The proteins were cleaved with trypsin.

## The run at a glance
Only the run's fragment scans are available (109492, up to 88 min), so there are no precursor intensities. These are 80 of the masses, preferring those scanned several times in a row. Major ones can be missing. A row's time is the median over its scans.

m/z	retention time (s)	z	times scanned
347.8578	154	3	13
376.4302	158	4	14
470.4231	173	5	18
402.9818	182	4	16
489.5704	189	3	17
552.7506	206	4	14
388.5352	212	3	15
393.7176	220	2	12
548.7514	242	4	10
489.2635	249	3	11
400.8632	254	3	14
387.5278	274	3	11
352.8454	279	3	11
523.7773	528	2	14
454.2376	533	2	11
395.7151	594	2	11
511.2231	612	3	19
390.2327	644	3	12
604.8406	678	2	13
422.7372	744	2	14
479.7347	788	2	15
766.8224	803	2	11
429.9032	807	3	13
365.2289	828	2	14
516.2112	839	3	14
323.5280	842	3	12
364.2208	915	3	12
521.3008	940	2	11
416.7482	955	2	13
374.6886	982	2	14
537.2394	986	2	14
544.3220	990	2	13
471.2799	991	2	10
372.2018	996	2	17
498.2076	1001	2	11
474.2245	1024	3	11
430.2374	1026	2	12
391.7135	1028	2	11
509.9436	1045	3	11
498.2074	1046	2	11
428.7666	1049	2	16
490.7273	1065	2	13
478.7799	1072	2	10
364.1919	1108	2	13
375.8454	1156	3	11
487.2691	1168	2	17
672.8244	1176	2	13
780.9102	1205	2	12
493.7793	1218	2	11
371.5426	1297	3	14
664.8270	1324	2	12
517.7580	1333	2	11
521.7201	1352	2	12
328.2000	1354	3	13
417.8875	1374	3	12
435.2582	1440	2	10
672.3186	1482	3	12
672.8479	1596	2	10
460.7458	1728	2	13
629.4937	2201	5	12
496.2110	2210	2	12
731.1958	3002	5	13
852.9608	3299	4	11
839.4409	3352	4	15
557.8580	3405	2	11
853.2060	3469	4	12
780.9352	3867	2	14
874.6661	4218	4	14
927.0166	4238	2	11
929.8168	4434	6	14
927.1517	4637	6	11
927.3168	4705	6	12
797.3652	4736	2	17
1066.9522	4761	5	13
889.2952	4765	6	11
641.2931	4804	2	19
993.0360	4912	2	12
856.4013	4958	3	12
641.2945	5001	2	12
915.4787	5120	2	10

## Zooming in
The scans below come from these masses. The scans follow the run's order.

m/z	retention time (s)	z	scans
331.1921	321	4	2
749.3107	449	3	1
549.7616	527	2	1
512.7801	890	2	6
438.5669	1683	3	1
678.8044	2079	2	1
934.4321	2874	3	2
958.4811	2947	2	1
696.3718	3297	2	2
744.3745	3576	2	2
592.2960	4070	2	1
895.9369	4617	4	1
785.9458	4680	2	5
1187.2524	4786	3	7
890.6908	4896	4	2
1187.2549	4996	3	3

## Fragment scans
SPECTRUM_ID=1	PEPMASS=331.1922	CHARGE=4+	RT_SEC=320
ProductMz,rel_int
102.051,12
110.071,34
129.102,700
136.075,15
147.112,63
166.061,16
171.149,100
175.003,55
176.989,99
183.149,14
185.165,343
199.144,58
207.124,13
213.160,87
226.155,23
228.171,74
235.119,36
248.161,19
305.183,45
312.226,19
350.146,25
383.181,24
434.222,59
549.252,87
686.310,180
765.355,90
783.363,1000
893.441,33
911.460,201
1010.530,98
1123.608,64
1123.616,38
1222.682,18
Best hit: VVIVKPHDEGTK
Match confidence: 99%
Marked peaks:
110.071,imm(H)
129.102,y1-H2O
147.112,y1
171.149,a2
185.165,int. VI-CO
199.144,b2
207.124,int. PH-CO
213.160,int. VI
226.155,int. KP
228.171,int. VK
235.119,int. PH
248.161,y2
305.183,y3
312.226,b3
350.146,int. PHD
383.181,y7-H2O^2
434.222,y4
549.252,y5
686.310,y6
765.355,y7-H2O
783.363,y7
893.441,y8-H2O
911.460,y8
1010.530,y9
1123.608,y10
1222.682,y11

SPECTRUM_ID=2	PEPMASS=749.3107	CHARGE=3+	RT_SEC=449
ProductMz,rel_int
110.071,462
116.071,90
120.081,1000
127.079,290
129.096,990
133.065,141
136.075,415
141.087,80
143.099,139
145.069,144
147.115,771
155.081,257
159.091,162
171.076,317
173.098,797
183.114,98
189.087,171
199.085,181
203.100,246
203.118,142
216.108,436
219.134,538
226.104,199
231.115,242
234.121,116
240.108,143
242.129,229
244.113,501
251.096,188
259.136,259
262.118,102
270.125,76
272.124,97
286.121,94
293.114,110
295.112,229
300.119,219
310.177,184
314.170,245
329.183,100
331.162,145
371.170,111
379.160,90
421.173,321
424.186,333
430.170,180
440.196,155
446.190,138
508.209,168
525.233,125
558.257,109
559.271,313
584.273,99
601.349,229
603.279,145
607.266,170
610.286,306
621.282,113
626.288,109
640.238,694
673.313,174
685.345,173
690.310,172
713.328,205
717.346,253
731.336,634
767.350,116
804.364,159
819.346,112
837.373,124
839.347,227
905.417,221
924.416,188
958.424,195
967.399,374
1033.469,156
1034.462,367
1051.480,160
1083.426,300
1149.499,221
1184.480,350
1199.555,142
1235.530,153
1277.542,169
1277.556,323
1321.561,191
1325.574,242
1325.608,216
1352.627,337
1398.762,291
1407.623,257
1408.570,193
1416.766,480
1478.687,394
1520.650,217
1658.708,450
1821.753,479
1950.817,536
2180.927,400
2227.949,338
Best hit: FM[Oxidation]EYHISHTDENDGENYK picked at isotope +1
Match confidence: 99%
Marked peaks:
110.071,imm(H)
120.081,imm(F)
136.075,imm(Y)
147.115,y1
231.115,b2-CH4SO
295.112,b2
310.177,y2
610.286,y5
819.346,b6-H2O
837.373,b6
839.347,y7
967.399,y16-NH3^2
1083.426,y9
1184.480,y10
1277.542,b10
1408.570,y12
1658.708,y14
1821.753,y15
1950.817,y16

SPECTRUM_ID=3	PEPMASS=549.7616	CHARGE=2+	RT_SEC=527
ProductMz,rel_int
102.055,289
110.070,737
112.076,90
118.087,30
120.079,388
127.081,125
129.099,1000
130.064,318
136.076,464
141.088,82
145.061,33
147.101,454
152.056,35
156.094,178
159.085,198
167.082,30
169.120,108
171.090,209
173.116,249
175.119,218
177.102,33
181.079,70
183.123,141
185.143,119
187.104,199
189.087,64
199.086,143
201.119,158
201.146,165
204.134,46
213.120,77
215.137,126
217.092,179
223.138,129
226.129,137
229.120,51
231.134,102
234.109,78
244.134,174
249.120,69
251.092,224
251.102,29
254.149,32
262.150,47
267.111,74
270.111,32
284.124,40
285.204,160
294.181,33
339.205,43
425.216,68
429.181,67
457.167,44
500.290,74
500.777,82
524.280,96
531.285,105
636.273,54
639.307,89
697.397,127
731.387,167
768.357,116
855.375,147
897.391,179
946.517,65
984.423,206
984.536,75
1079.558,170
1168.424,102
Best hit: LSEEDVYSR picked at isotope +1
Match confidence: 90%
Marked peaks:
102.055,imm(E)
136.076,imm(Y)
175.119,y1
262.150,y2
425.216,y3
524.280,y4
639.307,y5
768.357,y6
897.391,y7
984.423,y8

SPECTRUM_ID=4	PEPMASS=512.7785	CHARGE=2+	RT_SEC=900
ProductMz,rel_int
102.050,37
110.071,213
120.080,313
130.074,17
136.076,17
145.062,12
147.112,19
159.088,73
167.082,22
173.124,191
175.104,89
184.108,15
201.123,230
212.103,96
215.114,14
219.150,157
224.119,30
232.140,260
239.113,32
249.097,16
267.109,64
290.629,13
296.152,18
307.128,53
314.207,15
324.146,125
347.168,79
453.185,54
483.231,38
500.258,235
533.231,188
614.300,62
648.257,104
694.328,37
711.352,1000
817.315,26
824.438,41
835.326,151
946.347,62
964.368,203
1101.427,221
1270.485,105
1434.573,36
Best hit: unidentified

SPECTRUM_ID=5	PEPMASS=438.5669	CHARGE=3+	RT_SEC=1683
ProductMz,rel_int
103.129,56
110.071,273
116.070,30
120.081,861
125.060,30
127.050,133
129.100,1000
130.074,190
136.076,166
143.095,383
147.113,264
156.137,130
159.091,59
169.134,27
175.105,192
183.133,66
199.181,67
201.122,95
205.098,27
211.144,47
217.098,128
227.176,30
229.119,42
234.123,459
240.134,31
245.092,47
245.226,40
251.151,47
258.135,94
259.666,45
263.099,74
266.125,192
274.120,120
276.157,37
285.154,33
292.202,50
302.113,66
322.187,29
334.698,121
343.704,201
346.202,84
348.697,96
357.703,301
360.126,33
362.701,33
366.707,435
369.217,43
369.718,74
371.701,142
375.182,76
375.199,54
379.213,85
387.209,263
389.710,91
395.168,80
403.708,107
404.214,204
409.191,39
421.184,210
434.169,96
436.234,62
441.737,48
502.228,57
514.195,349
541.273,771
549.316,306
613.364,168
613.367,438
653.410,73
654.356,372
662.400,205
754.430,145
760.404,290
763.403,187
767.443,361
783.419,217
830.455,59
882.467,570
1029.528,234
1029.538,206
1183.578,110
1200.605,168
Best hit: LGNFDLIHQEK
Match confidence: 99%
Marked peaks:
110.071,imm(H)
120.081,imm(F)
147.113,y1
276.157,y2
285.154,b3
395.168,int. HQE
404.214,y3
434.169,int. GNFD
441.737,y7^2
541.273,y4
654.356,y5
767.443,y6
882.467,y7
1029.538,y8
1183.578,y10-NH3
1200.605,y10

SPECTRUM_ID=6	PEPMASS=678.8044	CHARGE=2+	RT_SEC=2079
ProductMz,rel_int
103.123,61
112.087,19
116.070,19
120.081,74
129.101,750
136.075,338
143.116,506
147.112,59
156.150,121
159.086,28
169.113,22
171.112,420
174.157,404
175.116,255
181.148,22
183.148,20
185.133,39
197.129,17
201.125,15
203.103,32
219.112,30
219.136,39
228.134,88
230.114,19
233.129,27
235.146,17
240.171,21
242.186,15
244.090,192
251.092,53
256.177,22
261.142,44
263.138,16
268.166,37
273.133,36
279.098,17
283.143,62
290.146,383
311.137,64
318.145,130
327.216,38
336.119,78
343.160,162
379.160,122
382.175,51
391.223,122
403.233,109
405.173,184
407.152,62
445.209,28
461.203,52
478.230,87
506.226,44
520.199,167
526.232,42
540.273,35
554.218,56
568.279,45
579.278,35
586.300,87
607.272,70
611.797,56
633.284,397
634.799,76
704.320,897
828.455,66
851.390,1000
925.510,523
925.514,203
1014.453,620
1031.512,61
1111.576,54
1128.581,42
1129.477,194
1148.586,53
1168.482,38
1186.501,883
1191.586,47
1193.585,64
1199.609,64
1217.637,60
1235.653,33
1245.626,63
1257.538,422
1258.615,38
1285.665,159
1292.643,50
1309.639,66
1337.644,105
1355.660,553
Best hit: VAGDYFALDDDR
Match confidence: 99%
Marked peaks:
112.087,imm(R-NH3)
120.081,imm(F)
136.075,imm(Y)
143.116,a2
171.112,b2
175.116,y1
219.112,int. FA
228.134,b3
279.098,int. DY
283.143,int. YF-CO
290.146,y2
311.137,int. YF
336.119,int. GDY
343.160,b4
382.175,int. YFA
405.173,y3
478.230,a5
506.226,b5
520.199,y4
633.284,y5
704.320,y6
851.390,y7
1014.453,y8
1129.477,y9
1168.482,y10-H2O
1186.501,y10
1257.538,y11

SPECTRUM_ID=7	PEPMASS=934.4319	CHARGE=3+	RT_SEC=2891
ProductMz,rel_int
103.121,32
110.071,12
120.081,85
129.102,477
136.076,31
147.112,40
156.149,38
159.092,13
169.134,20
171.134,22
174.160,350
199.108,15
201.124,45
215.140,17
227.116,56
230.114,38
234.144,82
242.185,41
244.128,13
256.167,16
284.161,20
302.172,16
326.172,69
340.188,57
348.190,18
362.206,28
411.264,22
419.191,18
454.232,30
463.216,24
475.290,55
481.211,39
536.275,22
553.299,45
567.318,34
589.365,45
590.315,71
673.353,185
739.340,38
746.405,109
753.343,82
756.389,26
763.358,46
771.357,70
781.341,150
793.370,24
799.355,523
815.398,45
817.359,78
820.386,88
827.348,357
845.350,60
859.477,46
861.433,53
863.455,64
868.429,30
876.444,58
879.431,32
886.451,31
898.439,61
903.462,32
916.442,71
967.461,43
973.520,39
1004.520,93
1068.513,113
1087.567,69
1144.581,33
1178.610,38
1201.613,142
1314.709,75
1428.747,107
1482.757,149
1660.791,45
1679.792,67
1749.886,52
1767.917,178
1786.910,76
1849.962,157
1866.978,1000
Best hit: TVTYATQTSSGSFSDSITFM[Oxidation]PLDNSK
Match confidence: 90%
Marked peaks:
120.081,imm(F)
129.102,y1-H2O
136.076,imm(Y)
147.112,y1
201.124,b2
234.144,y2
284.161,b3-H2O
302.172,b3
348.190,y3
463.216,y4
536.275,b5
673.353,y6
756.389,y7-CH4SO
820.386,y7
903.462,y8-CH4SO
967.461,y8
1068.513,y9

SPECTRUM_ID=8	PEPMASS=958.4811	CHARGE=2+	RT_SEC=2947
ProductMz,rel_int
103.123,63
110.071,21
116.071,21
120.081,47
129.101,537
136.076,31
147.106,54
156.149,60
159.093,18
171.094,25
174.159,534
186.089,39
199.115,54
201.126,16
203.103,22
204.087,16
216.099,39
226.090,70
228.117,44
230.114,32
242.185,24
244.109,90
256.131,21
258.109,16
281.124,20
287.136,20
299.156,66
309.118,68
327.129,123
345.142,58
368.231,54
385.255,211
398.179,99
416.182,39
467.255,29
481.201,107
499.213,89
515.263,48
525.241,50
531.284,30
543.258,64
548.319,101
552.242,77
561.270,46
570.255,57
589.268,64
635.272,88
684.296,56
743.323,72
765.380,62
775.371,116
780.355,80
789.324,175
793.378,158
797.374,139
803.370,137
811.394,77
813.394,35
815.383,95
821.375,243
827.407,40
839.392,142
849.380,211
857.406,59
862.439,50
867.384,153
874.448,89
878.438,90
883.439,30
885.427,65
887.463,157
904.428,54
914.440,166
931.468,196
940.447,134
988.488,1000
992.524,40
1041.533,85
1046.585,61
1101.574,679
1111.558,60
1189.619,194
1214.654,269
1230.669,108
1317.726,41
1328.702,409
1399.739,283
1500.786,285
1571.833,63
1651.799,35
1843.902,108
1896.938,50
Best hit: ENTATANLIGGYYYPIR
Match confidence: 99%
Marked peaks:
136.076,imm(Y)
186.089,int. AN
216.099,a2
287.136,int. NTA
327.129,b3-H2O
345.142,b3
368.231,y3-NH3
385.255,y3
416.182,b4
499.213,b5-H2O
548.319,y4
570.255,b6-H2O
684.296,b7-H2O
797.374,b8-H2O
815.383,b8
874.448,y6
914.440,y7-NH3
931.468,y7
988.488,y8
1101.574,y9
1214.654,y10
1328.702,y11
1399.739,y12
1500.786,y13
1571.833,y14

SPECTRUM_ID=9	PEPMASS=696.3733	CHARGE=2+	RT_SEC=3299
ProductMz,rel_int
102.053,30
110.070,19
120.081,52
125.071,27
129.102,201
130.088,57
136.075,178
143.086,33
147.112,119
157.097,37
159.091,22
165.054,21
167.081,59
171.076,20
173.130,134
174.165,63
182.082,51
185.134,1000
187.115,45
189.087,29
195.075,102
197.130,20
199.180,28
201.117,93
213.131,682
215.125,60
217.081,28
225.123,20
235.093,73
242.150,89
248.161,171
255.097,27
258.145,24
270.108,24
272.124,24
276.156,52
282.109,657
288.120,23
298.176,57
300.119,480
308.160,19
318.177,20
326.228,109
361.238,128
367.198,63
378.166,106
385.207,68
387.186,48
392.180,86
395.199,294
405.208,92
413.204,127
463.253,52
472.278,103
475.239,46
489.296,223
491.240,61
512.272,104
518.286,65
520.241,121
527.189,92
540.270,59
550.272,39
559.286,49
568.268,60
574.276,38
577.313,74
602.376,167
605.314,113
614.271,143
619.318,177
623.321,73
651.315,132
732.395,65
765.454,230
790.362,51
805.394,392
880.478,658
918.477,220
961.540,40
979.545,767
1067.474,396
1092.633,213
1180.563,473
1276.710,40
Best hit: DPSLVDYIQITK
Match confidence: 99%
Marked peaks:
129.102,y1-H2O
130.088,y1-NH3
136.075,imm(Y)
147.112,y1
195.075,b2-H2O
242.150,int. IQ
248.161,y2
272.124,a3
282.109,b3-H2O
298.176,int. PSL
300.119,b3
361.238,y3
378.166,int. VDY
385.207,a4
392.180,int. DYI
395.199,b4-H2O
413.204,b4
472.278,y4-NH3
489.296,y4
512.272,b5
520.241,int. DYIQ
765.454,y6
790.362,b7
880.478,y7
961.540,y8-H2O
979.545,y8
1092.633,y9
1276.710,y11

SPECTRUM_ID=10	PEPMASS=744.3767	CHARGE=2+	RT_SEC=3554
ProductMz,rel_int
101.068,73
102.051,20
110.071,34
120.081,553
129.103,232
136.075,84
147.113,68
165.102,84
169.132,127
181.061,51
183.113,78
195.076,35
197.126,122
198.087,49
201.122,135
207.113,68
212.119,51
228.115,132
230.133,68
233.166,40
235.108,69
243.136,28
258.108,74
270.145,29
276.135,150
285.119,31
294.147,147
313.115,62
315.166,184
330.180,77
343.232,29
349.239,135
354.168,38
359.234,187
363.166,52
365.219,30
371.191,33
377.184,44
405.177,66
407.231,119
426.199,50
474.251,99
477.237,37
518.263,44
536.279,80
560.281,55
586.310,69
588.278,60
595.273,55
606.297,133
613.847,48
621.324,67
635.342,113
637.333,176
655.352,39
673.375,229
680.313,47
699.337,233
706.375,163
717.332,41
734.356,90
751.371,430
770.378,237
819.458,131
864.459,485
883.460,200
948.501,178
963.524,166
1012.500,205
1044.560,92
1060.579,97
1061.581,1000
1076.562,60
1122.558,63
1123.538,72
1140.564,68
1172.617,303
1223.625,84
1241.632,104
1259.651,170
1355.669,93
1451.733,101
Best hit: LSFQELAYEIM[Oxidation]K
Match confidence: 99%
Marked peaks:
120.081,imm(F)
129.103,y1-H2O
136.075,imm(Y)
147.113,y1
183.113,b2-H2O
201.122,b2
276.135,y2-H2O
294.147,y2
330.180,b3-H2O
343.232,y3-CH4SO
363.166,int. SFQ
371.191,int. QEL
377.184,y6-NH3^2
405.177,int. FQE
407.231,y3
477.237,int. ELAY
518.263,y4-H2O
536.279,y4
635.342,y5-CH4SO
699.337,y5
706.375,y6-CH4SO
770.378,y6
819.458,y7-CH4SO
883.460,y7
948.501,y8-CH4SO
1012.500,y8
1076.562,y9-CH4SO
1122.558,y9-H2O
1123.538,y9-NH3
1140.564,y9
1223.625,y10-CH4SO

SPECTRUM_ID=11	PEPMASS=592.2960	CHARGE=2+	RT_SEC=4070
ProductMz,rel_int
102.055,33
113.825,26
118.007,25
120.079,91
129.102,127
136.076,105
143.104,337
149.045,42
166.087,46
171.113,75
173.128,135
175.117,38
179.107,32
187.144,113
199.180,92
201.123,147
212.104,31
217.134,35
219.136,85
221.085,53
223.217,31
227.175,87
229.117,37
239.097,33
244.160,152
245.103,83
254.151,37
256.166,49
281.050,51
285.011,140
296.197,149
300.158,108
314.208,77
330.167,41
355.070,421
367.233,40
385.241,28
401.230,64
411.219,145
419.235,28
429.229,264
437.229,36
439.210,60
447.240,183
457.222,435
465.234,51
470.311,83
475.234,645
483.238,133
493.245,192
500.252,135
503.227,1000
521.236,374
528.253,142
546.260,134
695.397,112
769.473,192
Best hit: unidentified

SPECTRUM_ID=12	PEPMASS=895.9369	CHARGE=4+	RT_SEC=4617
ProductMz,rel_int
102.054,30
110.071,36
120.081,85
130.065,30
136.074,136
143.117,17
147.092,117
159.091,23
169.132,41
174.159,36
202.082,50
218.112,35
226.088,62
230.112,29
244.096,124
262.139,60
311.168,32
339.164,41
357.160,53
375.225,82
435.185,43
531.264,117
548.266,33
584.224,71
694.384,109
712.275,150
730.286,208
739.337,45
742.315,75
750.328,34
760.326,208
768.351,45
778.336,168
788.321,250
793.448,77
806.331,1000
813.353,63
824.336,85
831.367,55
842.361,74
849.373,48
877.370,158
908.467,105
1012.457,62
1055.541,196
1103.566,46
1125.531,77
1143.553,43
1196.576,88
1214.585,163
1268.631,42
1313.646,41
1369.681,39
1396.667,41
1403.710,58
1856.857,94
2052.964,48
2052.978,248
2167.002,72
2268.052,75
Best hit: unassigned

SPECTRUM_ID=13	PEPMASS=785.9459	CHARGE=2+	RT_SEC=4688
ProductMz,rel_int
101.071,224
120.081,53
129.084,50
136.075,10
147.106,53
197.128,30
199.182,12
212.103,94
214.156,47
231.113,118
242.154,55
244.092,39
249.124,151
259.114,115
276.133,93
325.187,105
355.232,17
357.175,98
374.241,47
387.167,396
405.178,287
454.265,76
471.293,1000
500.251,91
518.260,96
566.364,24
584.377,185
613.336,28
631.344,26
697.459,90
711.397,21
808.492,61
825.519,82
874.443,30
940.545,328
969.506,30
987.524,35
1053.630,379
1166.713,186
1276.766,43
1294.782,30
Best hit: EFQIIDQLLPNLK
Match confidence: 99%
Marked peaks:
101.071,imm(Q)
120.081,imm(F)
212.103,int. PN
244.092,int. DQ
249.124,a2
276.133,int. FQ
325.187,int. LPN
355.232,int. QII
357.175,int. IDQ
374.241,y3
387.167,b3-H2O
405.178,b3
454.265,y4-NH3
471.293,y4
500.251,b4-H2O
518.260,b4
584.377,y5
613.336,b5-H2O
631.344,b5
697.459,y6
808.492,y7-NH3
825.519,y7
940.545,y8
969.506,b8-H2O
987.524,b8
1053.630,y9
1166.713,y10
1276.766,y11-H2O
1294.782,y11

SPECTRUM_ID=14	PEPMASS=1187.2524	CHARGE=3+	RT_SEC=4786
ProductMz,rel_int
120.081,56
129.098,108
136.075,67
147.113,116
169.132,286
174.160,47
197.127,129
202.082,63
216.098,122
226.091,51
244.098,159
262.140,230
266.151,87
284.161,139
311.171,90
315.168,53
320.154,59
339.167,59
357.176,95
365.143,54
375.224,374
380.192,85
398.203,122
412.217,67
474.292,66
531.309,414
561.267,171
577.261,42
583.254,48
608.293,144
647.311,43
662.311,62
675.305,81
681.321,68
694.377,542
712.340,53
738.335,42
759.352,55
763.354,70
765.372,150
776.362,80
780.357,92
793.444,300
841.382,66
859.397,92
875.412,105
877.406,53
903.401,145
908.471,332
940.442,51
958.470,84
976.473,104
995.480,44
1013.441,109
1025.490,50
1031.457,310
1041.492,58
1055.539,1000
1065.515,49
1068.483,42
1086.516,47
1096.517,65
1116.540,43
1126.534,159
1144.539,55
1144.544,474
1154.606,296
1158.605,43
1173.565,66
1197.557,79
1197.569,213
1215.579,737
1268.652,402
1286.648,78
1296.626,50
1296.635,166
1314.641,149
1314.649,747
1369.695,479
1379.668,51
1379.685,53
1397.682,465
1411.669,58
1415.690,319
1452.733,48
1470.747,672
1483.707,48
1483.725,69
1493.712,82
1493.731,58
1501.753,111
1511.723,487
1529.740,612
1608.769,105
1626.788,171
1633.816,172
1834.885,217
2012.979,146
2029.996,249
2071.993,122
Best hit: ENLFFN[Deamidated]HQLAVTNPVSNYTTNVFDVYGVIDK
Match confidence: 85%
Could also be: another sequence or form, 15%
Marked peaks:
120.081,imm(F)
136.075,imm(Y)
147.113,y1
169.132,int. PV-CO
197.127,int. PV
202.082,int. SN
216.098,a2
262.140,y2
266.151,int. PVS-H2O
284.161,int. PVS
311.171,int. NPV
315.168,int. VTN
339.167,b3-H2O
357.176,b3
365.143,int. SNY
375.224,y3
398.203,int. NPVS
412.217,int. VTNP
474.292,y4
531.309,y5
561.267,int. PVSNY
608.293,b10^2
662.311,int. PVSNYT
694.377,y6
765.372,b13^2
793.444,y7
903.401,b7
908.471,y8
958.470,y17-H2O^2
1013.441,b8-H2O
1031.457,b8
1055.539,y9
1116.540,a9
1126.534,b9-H2O
1144.544,b9
1154.606,y10
1197.569,b10-H2O
1215.579,b10
1268.652,y11
1286.648,a11
1296.635,b11-H2O
1314.649,b11
1369.695,y12
1415.690,b12
1452.733,y13-H2O
1470.747,y13
1511.723,b13-H2O
1529.740,b13
1608.769,b14-H2O
1626.788,b14
1633.816,y14
1834.885,y16
2012.979,y18-H2O
2071.993,b18-H2O

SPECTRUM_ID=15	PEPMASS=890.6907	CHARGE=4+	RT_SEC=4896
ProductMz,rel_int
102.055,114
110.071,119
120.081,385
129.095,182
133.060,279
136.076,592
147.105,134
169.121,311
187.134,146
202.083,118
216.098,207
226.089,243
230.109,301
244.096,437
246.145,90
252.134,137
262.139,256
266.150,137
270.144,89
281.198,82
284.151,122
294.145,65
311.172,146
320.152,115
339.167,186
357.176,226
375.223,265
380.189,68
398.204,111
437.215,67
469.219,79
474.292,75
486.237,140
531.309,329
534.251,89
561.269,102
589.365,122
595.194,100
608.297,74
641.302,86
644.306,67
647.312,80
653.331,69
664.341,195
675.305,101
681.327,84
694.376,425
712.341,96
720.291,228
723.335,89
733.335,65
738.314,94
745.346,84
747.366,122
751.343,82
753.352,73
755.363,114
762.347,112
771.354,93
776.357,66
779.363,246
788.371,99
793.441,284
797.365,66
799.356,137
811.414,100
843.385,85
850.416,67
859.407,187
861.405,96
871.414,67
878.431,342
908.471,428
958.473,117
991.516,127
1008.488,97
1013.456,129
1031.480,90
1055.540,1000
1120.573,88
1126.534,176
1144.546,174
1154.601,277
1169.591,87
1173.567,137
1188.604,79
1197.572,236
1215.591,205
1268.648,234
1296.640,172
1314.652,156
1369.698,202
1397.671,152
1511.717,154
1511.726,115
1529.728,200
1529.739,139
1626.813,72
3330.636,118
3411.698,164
The same neutral mass as scan 14, in a different charge state, but 2 min later. The peaks in common include scan 14's y5, y6, y7, y8, y9, y10, y11 and y12.
Best hit: ENLFFN[Deamidated]HQLAVTNPVSNYTTNVFDVYGVIDK
Match confidence: 80%
Could also be: ENLFFNHQ[Deamidated]LAVTNPVSNYTTNVFDVYGVIDK, 15%
Localization is not certain.
Marked peaks under the best match:
102.055,a1
110.071,imm(H)
120.081,imm(F)
136.076,imm(Y)
202.083,int. SN
216.098,a2
244.096,b2
262.139,y2
311.172,int. NPV
339.167,b3-H2O
357.176,b3
375.223,y3
398.204,int. NPVS
474.292,y4
486.237,b4-H2O
531.309,y5
561.269,int. PVSNY
608.297,b10^2
694.376,y6
793.441,y7
908.471,y8
958.473,y17-H2O^2
1013.456,b8-H2O
1055.540,y9
1126.534,b9-H2O
1144.546,b9
1154.601,y10
1197.572,b10-H2O
1215.591,b10
1268.648,y11
1296.640,b11-H2O
1314.652,b11
1369.698,y12
1397.671,b12-H2O
1511.726,b13-H2O
1529.739,b13

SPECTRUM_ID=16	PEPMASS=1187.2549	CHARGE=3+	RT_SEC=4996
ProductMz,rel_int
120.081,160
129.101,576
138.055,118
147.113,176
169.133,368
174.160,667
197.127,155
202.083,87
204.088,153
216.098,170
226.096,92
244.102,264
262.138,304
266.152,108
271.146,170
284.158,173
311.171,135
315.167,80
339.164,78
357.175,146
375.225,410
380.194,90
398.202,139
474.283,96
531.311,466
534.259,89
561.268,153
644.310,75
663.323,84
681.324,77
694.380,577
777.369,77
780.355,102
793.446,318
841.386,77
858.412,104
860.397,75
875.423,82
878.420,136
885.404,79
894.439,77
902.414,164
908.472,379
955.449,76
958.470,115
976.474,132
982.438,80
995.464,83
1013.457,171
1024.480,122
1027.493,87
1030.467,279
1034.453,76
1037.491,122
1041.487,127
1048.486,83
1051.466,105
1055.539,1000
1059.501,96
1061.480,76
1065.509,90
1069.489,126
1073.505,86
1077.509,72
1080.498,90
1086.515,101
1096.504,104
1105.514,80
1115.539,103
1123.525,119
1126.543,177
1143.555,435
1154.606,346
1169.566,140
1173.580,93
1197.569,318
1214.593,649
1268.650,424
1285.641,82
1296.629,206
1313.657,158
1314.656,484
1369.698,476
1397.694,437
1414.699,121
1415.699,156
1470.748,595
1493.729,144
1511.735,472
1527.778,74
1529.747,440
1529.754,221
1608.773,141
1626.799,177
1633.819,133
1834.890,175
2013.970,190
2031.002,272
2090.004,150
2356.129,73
Same precursor as scan 14, but 4 min later. A modification may sit on another residue here, which would move the fragments between the two sites. The peaks in common include that scan's y8, y9, y10, y11, y12, y13, y14 and y16.
Best hit: ENLFFNHQLAVTN[Deamidated]PVSNYTTNVFDVYGVIDK
Match confidence: 60%
Could also be: ENLFFNHQLAVTNPVSNYTTNVFDVYGVIDK picked at isotope +1, 10%; another sequence or form, 30%
Deamidation and a 13C precursor both add about 1 Da.
Marked peaks under the best match:
120.081,imm(F)
129.101,y1-H2O
147.113,y1
169.133,int. PV-CO
197.127,int. PV
202.083,int. SN
216.098,a2
262.138,y2
266.152,int. PVS-H2O
284.158,int. PVS
315.167,int. TNV
339.164,b3-H2O
357.175,b3
375.225,y3
398.202,int. PVSN
474.283,y4
531.311,y5
561.268,int. PVSNY
694.380,y6
793.446,y7
885.404,b7-NH3
902.414,b7
908.472,y8
955.449,b17-NH3^2
958.470,y17-H2O^2
1013.457,b8-NH3
1030.467,b8
1055.539,y9
1073.505,y19^2
1115.539,y20-NH3^2
1126.543,b9-NH3
1143.555,b9
1154.606,y10
1173.580,y21^2
1197.569,b10-NH3
1214.593,b10
1268.650,y11
1296.629,b11-NH3
1313.657,b11
1369.698,y12
1397.694,b12-NH3
1414.699,b12
1415.699,b12 isotope
1470.748,y13
1511.735,b13-H2O
1529.747,b13
1608.773,b14-H2O
1626.799,b14
1633.819,y14
1834.890,y16
2013.970,y18-NH3
2031.002,y18
2090.004,b18

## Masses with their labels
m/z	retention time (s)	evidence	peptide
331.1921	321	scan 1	VVIVKPHDEGTK
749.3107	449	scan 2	FM[Oxidation]EYHISHTDENDGENYK picked at isotope +1
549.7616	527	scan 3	LSEEDVYSR picked at isotope +1
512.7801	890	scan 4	no label
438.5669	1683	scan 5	LGNFDLIHQEK
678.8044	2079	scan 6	VAGDYFALDDDR
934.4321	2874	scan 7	TVTYATQTSSGSFSDSITFM[Oxidation]PLDNSK
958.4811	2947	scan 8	ENTATANLIGGYYYPIR
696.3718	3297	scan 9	DPSLVDYIQITK
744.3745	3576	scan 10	LSFQELAYEIM[Oxidation]K
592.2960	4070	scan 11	no label
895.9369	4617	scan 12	no label
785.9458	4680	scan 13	EFQIIDQLLPNLK
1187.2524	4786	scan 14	ENLFFN[Deamidated]HQLAVTNPVSNYTTNVFDVYGVIDK
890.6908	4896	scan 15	ENLFFN[Deamidated]HQLAVTNPVSNYTTNVFDVYGVIDK (site uncertain)
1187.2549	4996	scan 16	ENLFFNHQLAVTN[Deamidated]PVSNYTTNVFDVYGVIDK (uncertain)